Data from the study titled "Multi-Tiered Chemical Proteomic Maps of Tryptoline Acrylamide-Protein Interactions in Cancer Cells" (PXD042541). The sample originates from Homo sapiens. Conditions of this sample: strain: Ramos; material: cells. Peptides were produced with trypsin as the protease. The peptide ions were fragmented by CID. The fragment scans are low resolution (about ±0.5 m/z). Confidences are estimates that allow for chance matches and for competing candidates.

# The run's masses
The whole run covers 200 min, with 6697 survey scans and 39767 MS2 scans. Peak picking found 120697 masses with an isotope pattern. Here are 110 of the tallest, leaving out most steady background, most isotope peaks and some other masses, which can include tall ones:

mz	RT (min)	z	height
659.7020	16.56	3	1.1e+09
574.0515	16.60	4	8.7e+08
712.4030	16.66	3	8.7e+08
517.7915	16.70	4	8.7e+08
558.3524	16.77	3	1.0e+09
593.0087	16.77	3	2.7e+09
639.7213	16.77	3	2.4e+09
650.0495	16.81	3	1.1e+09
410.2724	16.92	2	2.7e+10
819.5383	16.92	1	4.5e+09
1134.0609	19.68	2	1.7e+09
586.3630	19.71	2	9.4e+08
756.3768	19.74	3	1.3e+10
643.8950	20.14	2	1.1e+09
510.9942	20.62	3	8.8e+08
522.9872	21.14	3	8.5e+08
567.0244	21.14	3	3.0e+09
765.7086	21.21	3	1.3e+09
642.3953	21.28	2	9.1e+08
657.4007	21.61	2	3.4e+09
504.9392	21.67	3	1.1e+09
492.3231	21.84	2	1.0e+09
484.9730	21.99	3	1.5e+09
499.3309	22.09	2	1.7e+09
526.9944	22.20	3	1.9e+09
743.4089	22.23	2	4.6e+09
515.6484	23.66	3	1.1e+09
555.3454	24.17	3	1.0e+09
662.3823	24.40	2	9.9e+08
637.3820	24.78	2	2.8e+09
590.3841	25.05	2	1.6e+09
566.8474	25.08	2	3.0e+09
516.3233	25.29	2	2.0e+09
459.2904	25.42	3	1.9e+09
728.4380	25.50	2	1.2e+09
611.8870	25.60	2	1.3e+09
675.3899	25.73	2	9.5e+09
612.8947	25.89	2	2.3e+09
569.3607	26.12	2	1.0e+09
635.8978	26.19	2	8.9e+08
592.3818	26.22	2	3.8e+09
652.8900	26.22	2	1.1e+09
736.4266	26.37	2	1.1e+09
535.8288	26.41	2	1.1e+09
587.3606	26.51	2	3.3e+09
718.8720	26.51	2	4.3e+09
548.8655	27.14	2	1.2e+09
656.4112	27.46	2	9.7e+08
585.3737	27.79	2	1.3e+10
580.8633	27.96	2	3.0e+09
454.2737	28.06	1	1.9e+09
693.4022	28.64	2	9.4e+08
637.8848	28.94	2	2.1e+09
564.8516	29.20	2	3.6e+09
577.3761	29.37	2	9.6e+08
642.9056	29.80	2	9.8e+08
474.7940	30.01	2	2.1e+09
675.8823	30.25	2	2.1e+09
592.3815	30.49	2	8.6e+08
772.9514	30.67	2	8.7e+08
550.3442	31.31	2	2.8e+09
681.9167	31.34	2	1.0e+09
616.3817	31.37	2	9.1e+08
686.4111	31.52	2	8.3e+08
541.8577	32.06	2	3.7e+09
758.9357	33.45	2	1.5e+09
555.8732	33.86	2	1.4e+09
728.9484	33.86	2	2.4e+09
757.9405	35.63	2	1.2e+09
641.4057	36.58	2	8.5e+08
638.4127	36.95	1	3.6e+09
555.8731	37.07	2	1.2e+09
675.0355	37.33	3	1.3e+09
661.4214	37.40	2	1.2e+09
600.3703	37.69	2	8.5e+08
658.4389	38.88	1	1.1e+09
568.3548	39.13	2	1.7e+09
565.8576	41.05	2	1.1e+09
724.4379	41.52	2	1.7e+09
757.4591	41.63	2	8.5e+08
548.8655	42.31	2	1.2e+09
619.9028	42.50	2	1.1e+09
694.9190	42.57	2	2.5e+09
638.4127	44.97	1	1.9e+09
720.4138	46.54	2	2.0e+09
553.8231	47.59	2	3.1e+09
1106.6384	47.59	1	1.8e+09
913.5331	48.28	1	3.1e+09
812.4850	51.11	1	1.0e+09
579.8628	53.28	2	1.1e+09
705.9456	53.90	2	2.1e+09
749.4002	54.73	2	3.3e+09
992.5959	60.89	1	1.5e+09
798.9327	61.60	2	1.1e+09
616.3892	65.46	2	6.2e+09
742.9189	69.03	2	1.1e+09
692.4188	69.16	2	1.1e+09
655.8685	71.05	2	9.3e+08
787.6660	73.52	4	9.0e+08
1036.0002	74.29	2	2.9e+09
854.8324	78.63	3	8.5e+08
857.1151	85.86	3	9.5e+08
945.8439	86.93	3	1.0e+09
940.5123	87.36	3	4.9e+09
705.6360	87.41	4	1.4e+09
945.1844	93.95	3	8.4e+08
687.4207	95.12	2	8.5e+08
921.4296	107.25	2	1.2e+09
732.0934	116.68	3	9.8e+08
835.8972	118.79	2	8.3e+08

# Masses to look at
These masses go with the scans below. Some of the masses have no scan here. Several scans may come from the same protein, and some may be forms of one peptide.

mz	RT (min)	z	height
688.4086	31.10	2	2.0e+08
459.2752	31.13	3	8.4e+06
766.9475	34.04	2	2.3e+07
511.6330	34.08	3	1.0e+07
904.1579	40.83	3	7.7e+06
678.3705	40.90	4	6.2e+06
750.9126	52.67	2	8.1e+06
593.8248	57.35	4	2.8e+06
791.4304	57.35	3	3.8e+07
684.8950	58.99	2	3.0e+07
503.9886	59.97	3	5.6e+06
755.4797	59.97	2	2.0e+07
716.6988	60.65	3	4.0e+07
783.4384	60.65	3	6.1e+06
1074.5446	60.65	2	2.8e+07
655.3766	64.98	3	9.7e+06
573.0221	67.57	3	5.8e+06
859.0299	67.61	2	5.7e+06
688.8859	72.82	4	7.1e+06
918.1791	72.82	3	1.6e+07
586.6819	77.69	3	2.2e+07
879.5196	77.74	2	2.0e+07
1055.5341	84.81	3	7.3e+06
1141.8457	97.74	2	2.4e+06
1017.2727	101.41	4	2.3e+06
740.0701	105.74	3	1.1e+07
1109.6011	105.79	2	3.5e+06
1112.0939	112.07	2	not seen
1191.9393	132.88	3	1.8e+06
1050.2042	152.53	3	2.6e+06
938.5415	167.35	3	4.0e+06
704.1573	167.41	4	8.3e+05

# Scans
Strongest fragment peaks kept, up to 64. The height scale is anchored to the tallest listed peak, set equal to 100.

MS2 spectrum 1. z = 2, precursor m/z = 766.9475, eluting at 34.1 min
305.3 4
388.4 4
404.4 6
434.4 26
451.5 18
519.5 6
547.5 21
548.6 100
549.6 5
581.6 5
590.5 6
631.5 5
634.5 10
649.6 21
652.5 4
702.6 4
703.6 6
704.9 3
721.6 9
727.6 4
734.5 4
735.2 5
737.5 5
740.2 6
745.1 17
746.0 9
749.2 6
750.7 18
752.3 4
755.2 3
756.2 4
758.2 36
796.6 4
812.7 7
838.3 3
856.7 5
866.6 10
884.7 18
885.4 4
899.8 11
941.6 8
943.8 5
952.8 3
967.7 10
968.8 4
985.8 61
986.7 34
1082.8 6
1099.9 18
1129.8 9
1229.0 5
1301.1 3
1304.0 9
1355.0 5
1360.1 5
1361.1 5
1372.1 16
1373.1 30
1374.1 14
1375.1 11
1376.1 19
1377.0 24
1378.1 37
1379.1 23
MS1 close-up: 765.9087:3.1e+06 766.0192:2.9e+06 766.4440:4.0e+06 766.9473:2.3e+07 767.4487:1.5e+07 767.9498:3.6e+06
Putative peptide: (+304.21)-EISSYTPK(+304.21) [firm, 99%]
What each peak is:
434.4 → b1
451.5 → y1
519.5 → a2
547.5 → b2
548.6 → y2
549.6 → y2 isotope
631.5 → y3-H2O
634.5 → b3
649.6 → y3
703.6 → b4-H2O
721.6 → b4
758.2 → precursor-H2O++
812.7 → y4
856.7 → a5
866.6 → b5-H2O
884.7 → b5
899.8 → y5
967.7 → b6-H2O
968.8 → b6-H2O isotope
985.8 → b6
986.7 → y6
1099.9 → y7

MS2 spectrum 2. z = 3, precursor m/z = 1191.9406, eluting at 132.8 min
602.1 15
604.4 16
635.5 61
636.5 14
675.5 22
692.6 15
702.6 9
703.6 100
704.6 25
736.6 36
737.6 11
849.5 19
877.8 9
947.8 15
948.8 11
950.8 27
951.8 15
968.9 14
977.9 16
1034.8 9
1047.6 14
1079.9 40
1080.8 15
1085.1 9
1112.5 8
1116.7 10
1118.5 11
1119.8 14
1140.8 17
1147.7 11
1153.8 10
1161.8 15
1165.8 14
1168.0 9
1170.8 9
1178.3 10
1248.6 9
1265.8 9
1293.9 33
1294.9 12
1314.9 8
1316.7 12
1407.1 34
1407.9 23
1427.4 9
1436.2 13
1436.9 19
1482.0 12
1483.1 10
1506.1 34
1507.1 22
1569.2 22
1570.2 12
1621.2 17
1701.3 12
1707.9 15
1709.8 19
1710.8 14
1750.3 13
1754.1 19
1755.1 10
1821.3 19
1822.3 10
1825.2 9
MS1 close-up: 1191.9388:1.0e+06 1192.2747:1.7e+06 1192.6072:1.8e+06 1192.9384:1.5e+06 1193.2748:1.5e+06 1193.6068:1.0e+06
Putative peptide: (+304.21)-GQGGVPFSC(+57.02)VIVDEAGQSC(+57.02)EIETLTPLIHR [firm, 99%]
What each peak is:
604.4 → b4
635.5 → y5
636.5 → y5 isotope
703.6 → b5
704.6 → b5 isotope
736.6 → y6
737.6 → y6 isotope
877.8 → y15++
947.8 → b7
948.8 → b7 isotope
950.8 → y8
951.8 → y8 isotope
977.9 → y17++
1034.8 → b8
1079.9 → y9
1080.8 → y9 isotope
1293.9 → b10
1294.9 → b10 isotope
1407.1 → b11
1407.9 → b11 isotope
1482.0 → y12
1483.1 → y12 isotope
1506.1 → b12
1507.1 → b12 isotope
1569.2 → y13
1570.2 → y13 isotope
1621.2 → b13
1750.3 → b14
1754.1 → y15
1755.1 → y15 isotope
1821.3 → b15
1822.3 → b15 isotope
1825.2 → y16

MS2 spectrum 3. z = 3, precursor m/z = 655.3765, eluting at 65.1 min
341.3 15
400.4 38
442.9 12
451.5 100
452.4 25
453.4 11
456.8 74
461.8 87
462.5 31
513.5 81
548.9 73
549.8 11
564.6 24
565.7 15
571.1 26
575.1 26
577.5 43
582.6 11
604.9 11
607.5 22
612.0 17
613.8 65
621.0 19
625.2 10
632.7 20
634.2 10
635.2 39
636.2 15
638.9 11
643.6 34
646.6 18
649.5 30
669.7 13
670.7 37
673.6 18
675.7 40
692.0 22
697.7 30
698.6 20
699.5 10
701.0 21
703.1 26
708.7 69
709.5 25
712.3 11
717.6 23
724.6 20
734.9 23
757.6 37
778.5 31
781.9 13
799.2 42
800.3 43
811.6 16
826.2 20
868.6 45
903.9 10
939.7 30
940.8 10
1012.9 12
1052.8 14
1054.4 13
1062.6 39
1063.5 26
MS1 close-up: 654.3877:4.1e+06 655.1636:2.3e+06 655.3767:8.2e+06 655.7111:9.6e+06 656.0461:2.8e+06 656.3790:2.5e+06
Putative peptide: (+304.21)-LEDHLLAGSC(+57.02)LK(+304.21) [firm, 99%]
What each peak is:
400.4 → b4++
451.5 → y1
452.4 → y1 isotope
456.8 → b5++
513.5 → b6++
548.9 → b7++
564.6 → y2
577.5 → b8++
612.0 → b9-H2O++
621.0 → b9++
649.5 → precursor-H2O+++
692.0 → b10-H2O++
724.6 → y3
757.6 → b11++
811.6 → y4
868.6 → y5
939.7 → y6
940.8 → y6 isotope
1052.8 → y7

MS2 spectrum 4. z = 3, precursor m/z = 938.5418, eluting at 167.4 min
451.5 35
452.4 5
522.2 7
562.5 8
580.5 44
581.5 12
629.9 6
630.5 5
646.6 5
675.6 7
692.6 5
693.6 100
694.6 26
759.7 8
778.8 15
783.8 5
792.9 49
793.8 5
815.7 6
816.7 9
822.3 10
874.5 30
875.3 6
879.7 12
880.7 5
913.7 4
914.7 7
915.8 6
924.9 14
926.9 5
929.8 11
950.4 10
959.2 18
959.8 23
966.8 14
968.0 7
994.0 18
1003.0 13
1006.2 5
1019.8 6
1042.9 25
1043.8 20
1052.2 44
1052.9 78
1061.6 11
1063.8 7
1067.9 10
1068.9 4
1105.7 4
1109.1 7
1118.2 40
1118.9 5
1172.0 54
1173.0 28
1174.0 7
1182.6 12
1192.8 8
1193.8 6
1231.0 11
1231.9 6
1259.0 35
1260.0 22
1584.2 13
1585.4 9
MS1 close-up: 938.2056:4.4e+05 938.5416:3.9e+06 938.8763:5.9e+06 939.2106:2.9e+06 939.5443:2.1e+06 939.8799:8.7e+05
Putative peptide: (+304.21)-VIELGLLESPDIYTSSVLEK(+304.21) [firm, 99%]
What each peak is:
451.5 → y1
452.4 → y1 isotope
562.5 → y2-H2O
580.5 → y2
581.5 → y2 isotope
646.6 → b3
675.6 → y3-H2O
693.6 → y3
694.6 → y3 isotope
759.7 → b4
778.8 → y11++
783.8 → b12-H2O++
792.9 → b12++ or y4
816.7 → b5
822.3 → y12++
874.5 → b13++
879.7 → y5
880.7 → y5 isotope
924.9 → b14++
929.8 → b6
966.8 → y6
1003.0 → b16-H2O++
1042.9 → b7
1043.8 → b7 isotope
1052.2 → b17-H2O++
1061.6 → b17++
1067.9 → y7
1068.9 → y7 isotope
1109.1 → b18-H2O++
1172.0 → b8
1173.0 → b8 isotope
1182.6 → b19++
1231.0 → y8 or a9
1259.0 → b9
1260.0 → b9 isotope
1584.2 → b12
1585.4 → b12 isotope

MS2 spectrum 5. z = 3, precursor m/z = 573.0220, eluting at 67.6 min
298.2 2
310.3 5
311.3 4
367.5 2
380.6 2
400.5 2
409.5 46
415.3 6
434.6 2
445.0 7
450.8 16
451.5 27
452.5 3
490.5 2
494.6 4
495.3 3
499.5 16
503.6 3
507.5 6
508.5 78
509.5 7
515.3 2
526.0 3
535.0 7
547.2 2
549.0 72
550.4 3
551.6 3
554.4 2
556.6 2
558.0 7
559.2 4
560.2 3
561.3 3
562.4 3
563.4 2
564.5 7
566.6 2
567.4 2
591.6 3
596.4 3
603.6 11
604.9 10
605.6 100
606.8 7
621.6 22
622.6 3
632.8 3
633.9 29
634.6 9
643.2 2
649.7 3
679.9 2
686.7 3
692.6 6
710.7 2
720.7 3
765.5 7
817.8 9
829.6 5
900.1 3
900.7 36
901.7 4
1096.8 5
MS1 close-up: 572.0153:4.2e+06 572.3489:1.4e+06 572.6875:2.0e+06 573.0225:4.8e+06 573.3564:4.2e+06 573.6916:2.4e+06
Putative peptide: (+304.21)-GQLPEAPVIGK(+304.21) [firm, 99%]
What each peak is:
409.5 → y5++
445.0 → y6++
450.8 → b6++
451.5 → y1
452.5 → y1 isotope
499.5 → b7++
508.5 → y2
549.0 → b8++
558.0 → y8++
603.6 → b3
605.6 → b9++
621.6 → y3
622.6 → y3 isotope
633.9 → b10++
720.7 → y4
817.8 → y5
829.6 → b5
900.7 → b6
901.7 → b6 isotope
1096.8 → b8

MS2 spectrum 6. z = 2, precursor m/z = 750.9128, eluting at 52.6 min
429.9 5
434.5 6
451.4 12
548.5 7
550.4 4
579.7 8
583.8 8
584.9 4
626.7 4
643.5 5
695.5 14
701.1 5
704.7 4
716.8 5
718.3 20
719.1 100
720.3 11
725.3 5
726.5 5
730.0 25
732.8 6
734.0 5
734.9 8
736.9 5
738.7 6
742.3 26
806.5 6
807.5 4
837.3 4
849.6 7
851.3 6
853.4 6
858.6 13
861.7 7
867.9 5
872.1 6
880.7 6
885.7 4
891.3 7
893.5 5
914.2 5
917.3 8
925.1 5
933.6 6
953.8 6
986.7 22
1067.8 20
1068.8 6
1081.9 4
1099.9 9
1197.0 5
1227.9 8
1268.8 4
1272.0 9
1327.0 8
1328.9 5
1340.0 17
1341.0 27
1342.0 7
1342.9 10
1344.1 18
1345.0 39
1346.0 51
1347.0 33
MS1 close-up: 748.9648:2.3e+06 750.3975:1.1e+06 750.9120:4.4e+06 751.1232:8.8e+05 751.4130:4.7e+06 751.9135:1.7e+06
Putative peptide: (+304.21)-ENFYQLQVR [firm, 99%]
What each peak is:
434.5 → b1
548.5 → b2
626.7 → y5-NH3
643.5 → y5
695.5 → b3
742.3 → precursor-H2O++
806.5 → y6
858.6 → b4
953.8 → y7
986.7 → b5
1067.8 → y8
1068.8 → y8 isotope
1081.9 → b6-H2O
1099.9 → b6
1227.9 → b7
1327.0 → b8

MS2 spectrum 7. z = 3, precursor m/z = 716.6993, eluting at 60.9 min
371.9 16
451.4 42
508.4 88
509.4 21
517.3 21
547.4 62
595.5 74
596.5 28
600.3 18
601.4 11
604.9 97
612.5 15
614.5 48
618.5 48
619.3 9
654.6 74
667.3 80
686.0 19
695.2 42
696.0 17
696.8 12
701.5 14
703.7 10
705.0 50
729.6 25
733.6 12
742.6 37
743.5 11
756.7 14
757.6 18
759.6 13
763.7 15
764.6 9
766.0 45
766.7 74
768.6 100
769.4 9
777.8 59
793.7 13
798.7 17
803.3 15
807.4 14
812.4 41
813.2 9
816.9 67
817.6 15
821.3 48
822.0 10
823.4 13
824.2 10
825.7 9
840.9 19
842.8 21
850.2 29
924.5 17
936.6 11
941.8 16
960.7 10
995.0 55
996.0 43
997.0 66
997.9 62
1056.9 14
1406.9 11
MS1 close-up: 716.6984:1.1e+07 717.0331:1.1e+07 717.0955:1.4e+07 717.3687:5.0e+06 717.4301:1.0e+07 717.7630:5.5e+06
Putative peptide: TAESQTPTPSATSFFSGK(+304.21) [good, 90%]
What each peak is:
371.9 → y4++
451.4 → y1
508.4 → y2
509.4 → y2 isotope
517.3 → b5
595.5 → y3
596.5 → y3 isotope
618.5 → y9++ or b6
667.3 → y10++
695.2 → b14-H2O++
742.6 → y4
743.5 → y4 isotope
766.0 → y12++
768.6 → b15-H2O++
777.8 → b15++
816.9 → y13++
821.3 → b16++
1406.9 → b14

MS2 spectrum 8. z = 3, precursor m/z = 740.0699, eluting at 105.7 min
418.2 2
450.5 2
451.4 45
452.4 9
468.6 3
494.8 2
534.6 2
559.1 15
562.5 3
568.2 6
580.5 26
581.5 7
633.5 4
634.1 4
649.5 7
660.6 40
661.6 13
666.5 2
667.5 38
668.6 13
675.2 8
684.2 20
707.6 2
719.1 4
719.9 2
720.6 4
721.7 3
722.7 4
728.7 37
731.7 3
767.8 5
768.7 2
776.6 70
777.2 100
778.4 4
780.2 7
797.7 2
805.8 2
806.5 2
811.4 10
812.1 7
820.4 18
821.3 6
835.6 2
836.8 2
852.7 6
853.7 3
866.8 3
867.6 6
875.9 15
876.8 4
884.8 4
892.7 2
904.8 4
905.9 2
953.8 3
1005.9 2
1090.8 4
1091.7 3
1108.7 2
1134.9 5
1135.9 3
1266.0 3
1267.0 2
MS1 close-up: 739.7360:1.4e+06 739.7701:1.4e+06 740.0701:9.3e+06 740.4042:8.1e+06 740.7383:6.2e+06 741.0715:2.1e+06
Putative peptide: (+304.21)-ELIPFTEMTNASEK(+304.21) [firm, 99%]
What each peak is:
451.4 → y1
452.4 → y1 isotope
559.1 → b7-H2O++
562.5 → y2-H2O
580.5 → y2
581.5 → y2 isotope
633.5 → b8++
660.6 → b3
661.6 → b3 isotope
667.5 → y3
668.6 → y3 isotope
684.2 → b9++
720.6 → y4-H2O
776.6 → b11++
811.4 → b12-H2O++
820.4 → b12++
835.6 → y5-NH3
852.7 → y5
853.7 → y5 isotope
875.9 → b13-H2O++
904.8 → b5
905.9 → b5 isotope
953.8 → y6
1134.9 → b7
1135.9 → b7 isotope
1266.0 → b8
1267.0 → b8 isotope

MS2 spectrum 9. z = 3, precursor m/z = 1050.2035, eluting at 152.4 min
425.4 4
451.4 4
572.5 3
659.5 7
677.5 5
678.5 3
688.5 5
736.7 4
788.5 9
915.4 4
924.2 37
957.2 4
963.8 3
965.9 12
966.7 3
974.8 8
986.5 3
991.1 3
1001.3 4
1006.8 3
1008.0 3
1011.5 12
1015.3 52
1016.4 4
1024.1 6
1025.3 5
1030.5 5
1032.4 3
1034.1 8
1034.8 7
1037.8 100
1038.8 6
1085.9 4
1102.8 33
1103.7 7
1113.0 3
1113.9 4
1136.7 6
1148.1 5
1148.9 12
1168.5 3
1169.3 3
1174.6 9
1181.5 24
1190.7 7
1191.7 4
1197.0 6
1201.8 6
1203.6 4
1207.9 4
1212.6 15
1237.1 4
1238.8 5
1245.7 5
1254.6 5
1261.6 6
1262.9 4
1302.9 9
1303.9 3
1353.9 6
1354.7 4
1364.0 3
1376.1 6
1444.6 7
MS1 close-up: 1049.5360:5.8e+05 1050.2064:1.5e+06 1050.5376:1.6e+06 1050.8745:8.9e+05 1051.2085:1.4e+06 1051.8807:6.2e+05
Putative peptide: (+304.21)-STLVDNTINLDENLTVSNIESFYSR [firm, 99%]
What each peak is:
425.4 → y3
451.4 → y7++
572.5 → y4
659.5 → y5
788.5 → y6
924.2 → b14++
965.9 → b15-H2O++
974.8 → b15++
1001.3 → y17++
1015.3 → b16-H2O++
1102.8 → y9
1103.7 → y9 isotope
1148.9 → b8
1181.5 → b19++
1201.8 → y10
1302.9 → y11
1303.9 → y11 isotope
1376.1 → b10
1444.6 → b23++

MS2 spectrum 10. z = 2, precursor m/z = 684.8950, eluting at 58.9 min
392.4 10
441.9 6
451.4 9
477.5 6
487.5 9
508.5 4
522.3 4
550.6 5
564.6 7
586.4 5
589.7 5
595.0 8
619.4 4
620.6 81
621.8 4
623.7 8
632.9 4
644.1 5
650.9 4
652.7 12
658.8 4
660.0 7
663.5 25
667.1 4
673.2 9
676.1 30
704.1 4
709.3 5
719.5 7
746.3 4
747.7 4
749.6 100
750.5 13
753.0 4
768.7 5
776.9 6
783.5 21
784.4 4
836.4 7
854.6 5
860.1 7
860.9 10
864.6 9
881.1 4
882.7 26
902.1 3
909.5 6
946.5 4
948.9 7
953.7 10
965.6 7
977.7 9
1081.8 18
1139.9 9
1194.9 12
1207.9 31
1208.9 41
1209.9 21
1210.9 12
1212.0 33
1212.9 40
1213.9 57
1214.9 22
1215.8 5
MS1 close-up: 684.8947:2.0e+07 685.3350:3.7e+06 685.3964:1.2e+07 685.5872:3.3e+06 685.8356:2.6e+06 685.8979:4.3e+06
Putative peptide: (+304.21)-SLDYVAQLR [firm, 99%]
What each peak is:
392.4 → b1
477.5 → a2
487.5 → y4 or b2-H2O
586.4 → y5
620.6 → b3
676.1 → precursor-H2O++
749.6 → y6
750.5 → y6 isotope
783.5 → b4
784.4 → b4 isotope
854.6 → a5
864.6 → y7
882.7 → b5
953.7 → b6
977.7 → y8
1081.8 → b7
1194.9 → b8

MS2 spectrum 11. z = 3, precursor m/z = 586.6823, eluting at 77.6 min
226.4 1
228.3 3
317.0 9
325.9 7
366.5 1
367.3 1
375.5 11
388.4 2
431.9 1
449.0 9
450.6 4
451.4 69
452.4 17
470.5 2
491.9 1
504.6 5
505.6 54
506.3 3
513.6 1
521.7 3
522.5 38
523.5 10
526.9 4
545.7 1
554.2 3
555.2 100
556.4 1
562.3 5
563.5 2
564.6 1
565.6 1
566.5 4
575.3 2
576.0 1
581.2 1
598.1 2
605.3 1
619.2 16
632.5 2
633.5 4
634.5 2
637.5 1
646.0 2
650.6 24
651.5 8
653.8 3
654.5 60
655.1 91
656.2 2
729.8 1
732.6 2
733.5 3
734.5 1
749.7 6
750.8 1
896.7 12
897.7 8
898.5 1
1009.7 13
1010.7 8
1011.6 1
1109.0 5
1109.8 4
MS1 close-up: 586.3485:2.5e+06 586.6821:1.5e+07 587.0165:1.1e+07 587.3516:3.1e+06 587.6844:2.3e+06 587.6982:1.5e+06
Putative peptide: (+304.21)-EIDAYIVQAK(+304.21) [firm, 99%]
What each peak is:
325.9 → y3++
375.5 → y4++
449.0 → b5++
451.4 → y1
452.4 → y1 isotope
505.6 → b6++
522.5 → y2
523.5 → y2 isotope
555.2 → b7++
619.2 → b8++
632.5 → y3-H2O
633.5 → y3-NH3
650.6 → y3
651.5 → y3 isotope
654.5 → b9++
733.5 → b4
734.5 → b4 isotope
749.7 → y4
750.8 → y4 isotope
896.7 → b5
897.7 → b5 isotope
1009.7 → b6
1010.7 → b6 isotope

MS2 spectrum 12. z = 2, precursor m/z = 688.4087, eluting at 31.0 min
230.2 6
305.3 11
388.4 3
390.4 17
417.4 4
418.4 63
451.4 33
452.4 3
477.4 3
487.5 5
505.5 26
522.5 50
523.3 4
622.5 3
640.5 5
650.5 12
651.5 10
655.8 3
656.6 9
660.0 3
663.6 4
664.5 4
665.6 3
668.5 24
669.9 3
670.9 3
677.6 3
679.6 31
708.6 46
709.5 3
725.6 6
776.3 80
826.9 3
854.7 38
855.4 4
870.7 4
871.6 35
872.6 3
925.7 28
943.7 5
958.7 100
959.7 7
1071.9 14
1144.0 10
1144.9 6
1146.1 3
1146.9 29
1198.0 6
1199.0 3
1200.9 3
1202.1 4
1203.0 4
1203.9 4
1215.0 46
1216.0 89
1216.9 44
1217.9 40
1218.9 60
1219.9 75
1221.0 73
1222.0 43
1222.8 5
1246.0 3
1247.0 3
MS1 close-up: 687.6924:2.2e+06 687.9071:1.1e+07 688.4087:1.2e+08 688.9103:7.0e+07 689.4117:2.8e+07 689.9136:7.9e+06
Putative peptide: (+304.21)-LSYGEAK(+304.21) [firm, 99%]
What each peak is:
390.4 → a1
418.4 → b1
451.4 → y1
452.4 → y1 isotope
477.4 → a2
487.5 → b2-H2O
505.5 → b2
522.5 → y2
523.3 → y2 isotope
640.5 → a3
650.5 → b3-H2O
651.5 → y3
668.5 → b3
679.6 → precursor-H2O++
708.6 → y4
709.5 → y4 isotope
725.6 → b4
854.7 → b5
871.6 → y5
872.6 → y5 isotope
925.7 → b6
958.7 → y6
959.7 → y6 isotope

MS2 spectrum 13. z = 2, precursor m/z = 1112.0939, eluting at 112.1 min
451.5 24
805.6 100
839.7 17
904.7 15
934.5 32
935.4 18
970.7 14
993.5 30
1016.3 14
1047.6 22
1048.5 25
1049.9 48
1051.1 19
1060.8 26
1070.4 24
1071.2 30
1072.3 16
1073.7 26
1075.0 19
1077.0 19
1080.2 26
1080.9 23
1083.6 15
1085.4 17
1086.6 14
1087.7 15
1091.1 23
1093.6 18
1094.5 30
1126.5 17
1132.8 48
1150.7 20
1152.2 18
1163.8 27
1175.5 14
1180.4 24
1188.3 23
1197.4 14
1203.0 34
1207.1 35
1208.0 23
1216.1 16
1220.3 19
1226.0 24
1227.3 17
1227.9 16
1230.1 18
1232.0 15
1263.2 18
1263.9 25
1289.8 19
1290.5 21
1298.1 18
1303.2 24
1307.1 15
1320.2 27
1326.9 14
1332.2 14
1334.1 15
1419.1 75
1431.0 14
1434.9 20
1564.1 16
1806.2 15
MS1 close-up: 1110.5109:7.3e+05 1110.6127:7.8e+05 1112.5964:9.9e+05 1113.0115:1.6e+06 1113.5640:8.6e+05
Putative peptide: (+304.21)-LLEETGIC(+57.02)VVPGSGFGQR [good, 90%]
What each peak is:
805.6 → y8
904.7 → y9
1060.8 → b7
1163.8 → y11
1334.1 → y13
1419.1 → b10
1434.9 → y14
1564.1 → y15
1806.2 → y17

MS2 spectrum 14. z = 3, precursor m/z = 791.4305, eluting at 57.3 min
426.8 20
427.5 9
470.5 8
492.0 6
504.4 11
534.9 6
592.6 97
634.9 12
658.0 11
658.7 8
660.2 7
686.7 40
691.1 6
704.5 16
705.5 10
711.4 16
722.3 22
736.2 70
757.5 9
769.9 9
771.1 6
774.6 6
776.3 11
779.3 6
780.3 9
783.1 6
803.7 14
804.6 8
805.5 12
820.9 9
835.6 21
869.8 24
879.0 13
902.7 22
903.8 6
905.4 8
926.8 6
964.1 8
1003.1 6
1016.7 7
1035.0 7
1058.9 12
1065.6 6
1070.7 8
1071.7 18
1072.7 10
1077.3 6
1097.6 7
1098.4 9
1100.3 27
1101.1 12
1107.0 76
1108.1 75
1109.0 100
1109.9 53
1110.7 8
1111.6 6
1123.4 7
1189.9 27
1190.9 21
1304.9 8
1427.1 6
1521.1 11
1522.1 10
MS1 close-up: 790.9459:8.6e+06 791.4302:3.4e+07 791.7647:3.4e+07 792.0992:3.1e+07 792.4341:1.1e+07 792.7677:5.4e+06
Putative peptide: (+304.21)-K(+304.21)DSEDMGVVVSLGTGNR [firm, 99%]
What each peak is:
470.5 → b3++
504.4 → y5
592.6 → b5++
658.0 → b6++
686.7 → b7++
704.5 → y7
736.2 → b8++
803.7 → y8
804.6 → y8 isotope
869.8 → b11-H2O++
902.7 → y9
903.8 → y9 isotope
1058.9 → y11
1189.9 → y12
1190.9 → y12 isotope
1304.9 → y13
1521.1 → y15
1522.1 → y15 isotope

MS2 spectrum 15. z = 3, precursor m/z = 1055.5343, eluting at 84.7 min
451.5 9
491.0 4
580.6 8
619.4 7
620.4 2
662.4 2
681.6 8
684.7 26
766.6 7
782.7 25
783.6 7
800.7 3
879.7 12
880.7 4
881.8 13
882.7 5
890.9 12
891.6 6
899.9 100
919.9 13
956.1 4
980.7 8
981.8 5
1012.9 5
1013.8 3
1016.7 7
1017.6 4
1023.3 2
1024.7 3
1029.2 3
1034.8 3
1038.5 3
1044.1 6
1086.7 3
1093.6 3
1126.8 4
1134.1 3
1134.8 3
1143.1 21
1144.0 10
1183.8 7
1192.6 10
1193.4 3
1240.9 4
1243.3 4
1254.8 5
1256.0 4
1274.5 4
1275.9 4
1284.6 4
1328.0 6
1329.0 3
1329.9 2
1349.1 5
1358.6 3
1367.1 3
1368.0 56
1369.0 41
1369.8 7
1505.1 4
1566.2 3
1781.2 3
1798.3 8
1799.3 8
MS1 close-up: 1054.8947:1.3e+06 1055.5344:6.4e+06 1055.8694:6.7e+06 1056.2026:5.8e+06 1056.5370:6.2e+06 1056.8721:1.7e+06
Putative peptide: (+304.21)-NAEFLTC(+57.02)NIPTSNASNNMVTTEK(+304.21) [firm, 99%]
What each peak is:
451.5 → y1
580.6 → y2
681.6 → y3
684.7 → b9++
766.6 → b4
782.7 → y4
800.7 → y12++
879.7 → b5
880.7 → b5 isotope
881.8 → y5
882.7 → y5 isotope
890.9 → y14-H2O++
899.9 → y14++
919.9 → b14++
980.7 → b6
981.8 → b6 isotope
1012.9 → y6
1013.8 → y6 isotope
1126.8 → y7
1240.9 → y8
1254.8 → b8
1256.0 → b8 isotope
1328.0 → y9
1329.0 → y9 isotope
1368.0 → b9
1369.0 → b9 isotope

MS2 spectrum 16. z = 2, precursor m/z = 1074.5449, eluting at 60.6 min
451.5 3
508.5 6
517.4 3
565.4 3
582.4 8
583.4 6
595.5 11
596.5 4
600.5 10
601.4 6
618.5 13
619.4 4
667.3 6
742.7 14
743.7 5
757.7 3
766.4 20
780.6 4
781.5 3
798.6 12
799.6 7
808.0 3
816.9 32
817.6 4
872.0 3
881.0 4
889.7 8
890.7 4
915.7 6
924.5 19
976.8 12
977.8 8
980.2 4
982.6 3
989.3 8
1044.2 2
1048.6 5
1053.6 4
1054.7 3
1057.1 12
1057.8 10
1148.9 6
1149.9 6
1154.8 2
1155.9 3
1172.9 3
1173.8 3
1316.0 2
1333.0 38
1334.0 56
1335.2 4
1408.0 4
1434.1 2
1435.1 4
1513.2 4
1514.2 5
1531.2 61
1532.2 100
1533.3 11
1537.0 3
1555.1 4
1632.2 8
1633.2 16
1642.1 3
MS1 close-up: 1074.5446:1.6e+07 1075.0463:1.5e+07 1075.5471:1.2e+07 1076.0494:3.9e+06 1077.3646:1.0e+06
Same neutral mass as scan 7, at another charge and at about the same time. Shared peaks include that scan's b5, y1, y2, y3, y4, y10++, y12++ and y13++.
Putative peptide: TAESQTPTPSATSFFSGK(+304.21) [firm, 99%]
What each peak is:
451.5 → y1
508.5 → y2
517.4 → b5
595.5 → y3
596.5 → y3 isotope
600.5 → b6-H2O
618.5 → b6
619.4 → b6 isotope
667.3 → y10++
742.7 → y4
743.7 → y4 isotope
766.4 → y12++
798.6 → b8-H2O
816.9 → y13++
889.7 → y5
890.7 → y5 isotope
976.8 → y6
977.8 → y6 isotope
982.6 → b10-H2O
1053.6 → b11-H2O
1148.9 → y8
1154.8 → b12-H2O
1155.9 → b12-NH3
1172.9 → b12
1316.0 → y10-NH3
1333.0 → y10
1434.1 → y11
1513.2 → y12-H2O
1531.2 → y12
1537.0 → b15-NH3
1632.2 → y13

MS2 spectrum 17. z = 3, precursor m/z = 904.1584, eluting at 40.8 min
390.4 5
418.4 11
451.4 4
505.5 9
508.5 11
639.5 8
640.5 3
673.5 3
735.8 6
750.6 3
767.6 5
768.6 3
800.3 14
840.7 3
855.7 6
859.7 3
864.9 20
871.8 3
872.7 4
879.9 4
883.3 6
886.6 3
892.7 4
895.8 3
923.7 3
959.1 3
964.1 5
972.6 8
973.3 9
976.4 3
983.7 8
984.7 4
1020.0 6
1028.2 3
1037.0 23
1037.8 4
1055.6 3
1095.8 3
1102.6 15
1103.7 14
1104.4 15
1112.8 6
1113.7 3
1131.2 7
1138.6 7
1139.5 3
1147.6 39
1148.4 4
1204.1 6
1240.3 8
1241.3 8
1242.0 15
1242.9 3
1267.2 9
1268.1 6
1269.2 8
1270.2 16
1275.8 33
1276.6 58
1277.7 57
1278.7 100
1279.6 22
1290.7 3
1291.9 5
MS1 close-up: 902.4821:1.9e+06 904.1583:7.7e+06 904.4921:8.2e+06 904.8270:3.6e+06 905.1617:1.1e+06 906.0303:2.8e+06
Putative peptide: (+304.21)-ISPASYNK(+304.21)EESEQMGK(+304.21) [firm, 99%]
What each peak is:
390.4 → a1
418.4 → b1
451.4 → y1
505.5 → b2
508.5 → y2
639.5 → y3
640.5 → y3 isotope
673.5 → b4
767.6 → y4
768.6 → y4 isotope
800.3 → b9++
864.9 → b10++
923.7 → b6
972.6 → b12++
983.7 → y6
984.7 → y6 isotope
1037.0 → b13++
1037.8 → b7
1112.8 → y7
1113.7 → y7 isotope

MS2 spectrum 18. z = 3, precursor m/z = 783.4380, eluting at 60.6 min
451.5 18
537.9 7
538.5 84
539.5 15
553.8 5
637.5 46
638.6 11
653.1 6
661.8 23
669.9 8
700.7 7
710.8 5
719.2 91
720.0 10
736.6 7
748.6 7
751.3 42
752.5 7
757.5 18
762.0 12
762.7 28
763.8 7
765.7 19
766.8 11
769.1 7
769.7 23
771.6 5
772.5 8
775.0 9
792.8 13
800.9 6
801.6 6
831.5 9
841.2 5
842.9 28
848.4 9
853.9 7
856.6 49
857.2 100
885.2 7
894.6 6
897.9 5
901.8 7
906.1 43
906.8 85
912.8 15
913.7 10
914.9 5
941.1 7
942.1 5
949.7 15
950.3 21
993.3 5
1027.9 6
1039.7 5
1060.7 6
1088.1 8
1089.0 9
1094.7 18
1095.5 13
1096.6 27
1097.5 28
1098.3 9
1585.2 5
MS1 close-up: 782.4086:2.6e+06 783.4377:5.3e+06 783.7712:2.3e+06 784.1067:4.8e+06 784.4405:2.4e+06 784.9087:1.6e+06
Putative peptide: (+304.21)-RLETSTLSEDFQVSK(+304.21) [firm, 99%]
What each peak is:
451.5 → y1
538.5 → y2
539.5 → y2 isotope
553.8 → b7++
637.5 → y3
638.6 → y3 isotope
661.8 → b9++
719.2 → b10++
748.6 → y4-NH3
765.7 → y4
766.8 → y4 isotope
792.8 → b11++
856.6 → b12++
906.1 → b13++
912.8 → y5
913.7 → y5 isotope
949.7 → b14++

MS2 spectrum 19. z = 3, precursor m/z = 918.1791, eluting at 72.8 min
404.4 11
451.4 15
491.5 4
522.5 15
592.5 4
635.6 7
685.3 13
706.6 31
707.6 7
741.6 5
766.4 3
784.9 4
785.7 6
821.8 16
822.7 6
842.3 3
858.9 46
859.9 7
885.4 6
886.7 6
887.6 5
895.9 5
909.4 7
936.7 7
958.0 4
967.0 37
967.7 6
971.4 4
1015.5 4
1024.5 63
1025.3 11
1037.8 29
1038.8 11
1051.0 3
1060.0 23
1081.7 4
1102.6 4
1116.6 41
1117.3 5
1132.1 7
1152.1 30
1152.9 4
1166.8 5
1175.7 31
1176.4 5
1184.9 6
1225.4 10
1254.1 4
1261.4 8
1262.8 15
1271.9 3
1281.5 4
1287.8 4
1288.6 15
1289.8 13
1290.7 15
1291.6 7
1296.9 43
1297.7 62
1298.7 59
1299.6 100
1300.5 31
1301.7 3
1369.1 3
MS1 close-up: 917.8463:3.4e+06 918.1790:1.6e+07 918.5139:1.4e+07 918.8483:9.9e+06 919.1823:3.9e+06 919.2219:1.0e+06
Putative peptide: (+304.21)-VSTSNEDFSLK(+304.21)DDALAK(+304.21) [firm, 99%]
What each peak is:
404.4 → b1
451.4 → y1
491.5 → b2
522.5 → y2
592.5 → b3
635.6 → y3
685.3 → y7++
706.6 → y4
707.6 → y4 isotope
741.6 → y8++
821.8 → y5
822.7 → y5 isotope
858.9 → y10++
936.7 → y6
967.0 → b12++
1024.5 → b13++
1037.8 → y13++
1060.0 → b14++
1184.9 → b8
1369.1 → y7

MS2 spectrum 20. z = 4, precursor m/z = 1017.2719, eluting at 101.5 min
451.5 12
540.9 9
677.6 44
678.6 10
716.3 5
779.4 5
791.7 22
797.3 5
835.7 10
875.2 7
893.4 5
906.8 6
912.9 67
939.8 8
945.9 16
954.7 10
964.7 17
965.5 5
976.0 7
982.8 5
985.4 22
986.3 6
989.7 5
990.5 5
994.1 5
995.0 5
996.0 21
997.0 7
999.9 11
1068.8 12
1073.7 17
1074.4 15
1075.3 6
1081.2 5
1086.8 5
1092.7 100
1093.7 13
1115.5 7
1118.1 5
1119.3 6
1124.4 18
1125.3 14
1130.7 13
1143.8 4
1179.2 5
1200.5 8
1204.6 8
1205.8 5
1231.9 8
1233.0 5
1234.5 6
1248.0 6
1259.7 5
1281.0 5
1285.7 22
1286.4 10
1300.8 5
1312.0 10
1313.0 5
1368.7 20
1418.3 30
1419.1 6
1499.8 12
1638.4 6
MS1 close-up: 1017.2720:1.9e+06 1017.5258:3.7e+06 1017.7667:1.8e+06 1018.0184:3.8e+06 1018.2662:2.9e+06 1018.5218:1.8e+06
Putative peptide: (+304.21)-TK(+304.21)LEPESYLDDM(+15.99)VTC(+57.02)SQ(+0.98)IVYNYNPEK(+304.21) [speculative, 25%]
What each peak is:
451.5 → y1
540.9 → b4++
677.6 → y3
678.6 → y3 isotope
791.7 → y4
835.7 → b9++
893.4 → b10++
954.7 → y5
1068.8 → y6
1073.7 → b13++
1124.4 → b14++
1204.6 → b15++
1231.9 → y7
1233.0 → y7 isotope
1248.0 → b16++
1368.7 → b18++
1418.3 → b19++
1499.8 → b20++
1638.4 → b22++

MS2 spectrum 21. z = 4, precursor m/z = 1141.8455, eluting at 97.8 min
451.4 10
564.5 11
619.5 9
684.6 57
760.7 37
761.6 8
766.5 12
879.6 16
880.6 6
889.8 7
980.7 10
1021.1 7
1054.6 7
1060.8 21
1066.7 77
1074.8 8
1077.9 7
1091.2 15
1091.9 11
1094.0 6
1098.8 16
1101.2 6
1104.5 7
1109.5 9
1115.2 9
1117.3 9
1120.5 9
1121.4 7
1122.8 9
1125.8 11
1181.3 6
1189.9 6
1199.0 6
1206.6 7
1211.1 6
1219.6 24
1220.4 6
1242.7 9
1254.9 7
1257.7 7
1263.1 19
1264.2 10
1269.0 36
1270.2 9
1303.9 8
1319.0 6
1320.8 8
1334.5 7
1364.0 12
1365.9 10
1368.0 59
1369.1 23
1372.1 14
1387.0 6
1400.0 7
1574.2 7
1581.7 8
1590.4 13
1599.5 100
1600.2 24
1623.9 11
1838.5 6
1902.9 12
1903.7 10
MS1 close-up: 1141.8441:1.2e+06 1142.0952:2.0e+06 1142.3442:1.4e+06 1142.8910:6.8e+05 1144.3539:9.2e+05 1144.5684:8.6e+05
Putative peptide: (+304.21)-NAEFLTC(+57.02)NIPTSNASNNMVTTEK(+304.21)VEN(+0.98)GQEPVIK(+304.21) with an M+1 precursor [good, 85%]
What each peak is:
451.4 → y1
564.5 → y2
619.5 → b3
684.6 → b9++
760.7 → y4
761.6 → y4 isotope
766.5 → b4
879.6 → b5
880.6 → b5 isotope
889.8 → y5
980.7 → b6
1066.7 → y24+++
1074.8 → y7
1091.2 → y14++
1242.7 → b20++
1263.1 → y17++
1319.0 → y9
1364.0 → y19++
1574.2 → b23++

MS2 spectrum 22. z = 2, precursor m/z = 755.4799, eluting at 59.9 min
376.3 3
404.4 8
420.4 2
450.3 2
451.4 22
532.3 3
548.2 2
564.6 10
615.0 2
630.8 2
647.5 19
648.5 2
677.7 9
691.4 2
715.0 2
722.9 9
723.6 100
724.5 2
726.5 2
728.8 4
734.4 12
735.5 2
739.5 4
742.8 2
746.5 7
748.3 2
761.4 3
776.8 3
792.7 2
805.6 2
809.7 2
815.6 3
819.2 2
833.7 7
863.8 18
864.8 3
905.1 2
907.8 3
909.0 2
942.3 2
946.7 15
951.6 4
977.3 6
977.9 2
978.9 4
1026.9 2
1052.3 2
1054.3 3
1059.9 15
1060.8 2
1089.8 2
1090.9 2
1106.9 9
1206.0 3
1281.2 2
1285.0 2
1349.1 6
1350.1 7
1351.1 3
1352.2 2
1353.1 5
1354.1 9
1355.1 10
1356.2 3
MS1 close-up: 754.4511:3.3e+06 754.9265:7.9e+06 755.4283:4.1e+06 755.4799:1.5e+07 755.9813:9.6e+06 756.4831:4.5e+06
Putative peptide: (+304.21)-VQDSVLIK(+304.21) [firm, 99%]
What each peak is:
404.4 → b1
451.4 → y1
564.6 → y2
647.5 → b3
648.5 → b3 isotope
677.7 → y3
734.4 → b4
735.5 → b4 isotope
776.8 → y4
815.6 → b5-H2O
833.7 → b5
863.8 → y5
864.8 → y5 isotope
946.7 → b6
978.9 → y6
1059.9 → b7
1060.8 → b7 isotope
1089.8 → y7-NH3
1090.9 → y7-NH3 isotope
1106.9 → y7

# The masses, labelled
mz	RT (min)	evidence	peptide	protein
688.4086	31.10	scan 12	(+304.21)-LSYGEAK(+304.21)	ADAR
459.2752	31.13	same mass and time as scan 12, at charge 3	(+304.21)-LSYGEAK(+304.21)	ADAR
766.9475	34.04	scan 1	(+304.21)-EISSYTPK(+304.21)	SETX
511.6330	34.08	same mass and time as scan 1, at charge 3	(+304.21)-EISSYTPK(+304.21)	SETX
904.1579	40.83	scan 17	(+304.21)-ISPASYNK(+304.21)EESEQMGK(+304.21)	SETX
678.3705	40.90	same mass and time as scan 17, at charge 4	(+304.21)-ISPASYNK(+304.21)EESEQMGK(+304.21)	SETX
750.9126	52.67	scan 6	(+304.21)-ENFYQLQVR	SETX
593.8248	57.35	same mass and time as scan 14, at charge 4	(+304.21)-K(+304.21)DSEDMGVVVSLGTGNR	ADAR
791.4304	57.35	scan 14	(+304.21)-K(+304.21)DSEDMGVVVSLGTGNR	ADAR
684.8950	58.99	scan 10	(+304.21)-SLDYVAQLR	SETX
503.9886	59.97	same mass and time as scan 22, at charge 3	(+304.21)-VQDSVLIK(+304.21)	SETX
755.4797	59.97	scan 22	(+304.21)-VQDSVLIK(+304.21)	SETX
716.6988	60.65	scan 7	TAESQTPTPSATSFFSGK(+304.21)	ADAR
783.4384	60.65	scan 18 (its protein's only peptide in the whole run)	(+304.21)-RLETSTLSEDFQVSK(+304.21)	INVS (rests on one peptide)
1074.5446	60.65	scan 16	TAESQTPTPSATSFFSGK(+304.21)	ADAR
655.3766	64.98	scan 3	(+304.21)-LEDHLLAGSC(+57.02)LK(+304.21)	SETX
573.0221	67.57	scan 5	(+304.21)-GQLPEAPVIGK(+304.21)	ADAR
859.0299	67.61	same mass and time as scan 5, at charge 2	(+304.21)-GQLPEAPVIGK(+304.21)	ADAR
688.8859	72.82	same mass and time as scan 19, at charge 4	(+304.21)-VSTSNEDFSLK(+304.21)DDALAK(+304.21)	SETX
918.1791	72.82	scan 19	(+304.21)-VSTSNEDFSLK(+304.21)DDALAK(+304.21)	SETX
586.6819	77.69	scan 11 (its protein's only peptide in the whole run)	(+304.21)-EIDAYIVQAK(+304.21)	REEP4 (rests on one peptide)
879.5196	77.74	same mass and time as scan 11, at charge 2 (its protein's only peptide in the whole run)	(+304.21)-EIDAYIVQAK(+304.21)	REEP4 (rests on one peptide)
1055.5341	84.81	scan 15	(+304.21)-NAEFLTC(+57.02)NIPTSNASNNMVTTEK(+304.21)	ADAR
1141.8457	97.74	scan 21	(+304.21)-NAEFLTC(+57.02)NIPTSNASNNMVTTEK(+304.21)VEN(+0.98)GQEPVIK(+304.21) with an M+1 precursor	ADAR
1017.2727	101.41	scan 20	(+304.21)-TK(+304.21)LEPESYLDDM(+15.99)VTC(+57.02)SQ(+0.98)IVYNYNPEK(+304.21) (only a guess)	SETX, if the peptide is right
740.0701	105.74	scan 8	(+304.21)-ELIPFTEMTNASEK(+304.21)	SETX
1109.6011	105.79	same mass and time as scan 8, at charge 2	(+304.21)-ELIPFTEMTNASEK(+304.21)	SETX
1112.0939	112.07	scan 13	(+304.21)-LLEETGIC(+57.02)VVPGSGFGQR	GPT2 (or a close relative)
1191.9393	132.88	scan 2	(+304.21)-GQGGVPFSC(+57.02)VIVDEAGQSC(+57.02)EIETLTPLIHR	SETX
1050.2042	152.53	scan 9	(+304.21)-STLVDNTINLDENLTVSNIESFYSR	SETX
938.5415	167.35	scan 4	(+304.21)-VIELGLLESPDIYTSSVLEK(+304.21)	SETX
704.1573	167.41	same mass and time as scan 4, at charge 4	(+304.21)-VIELGLLESPDIYTSSVLEK(+304.21)	SETX

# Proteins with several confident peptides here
- Scans 1, 2, 3, 4, 6, 8, 9, 10, 17, 19 and 22: 11 peptides of Probable helicase senataxin (SETX, Q7Z333). These scans cover residues 199-218, 614-629, 652-659, 679-690, 717-724, 758-774, 802-826, 895-908, 1303-1311, 1770-1778 and 2169-2198 of its 2677 residues. Scan 20 may belong here too.
- Scans 5, 7, 12, 14, 15, 16 and 21: 6 peptides of Double-stranded RNA-specific adenosine deaminase (ADAR, P55265). These scans cover residues 49-59, 386-418, 596-613, 876-892 and 1180-1186 of its 1226 residues.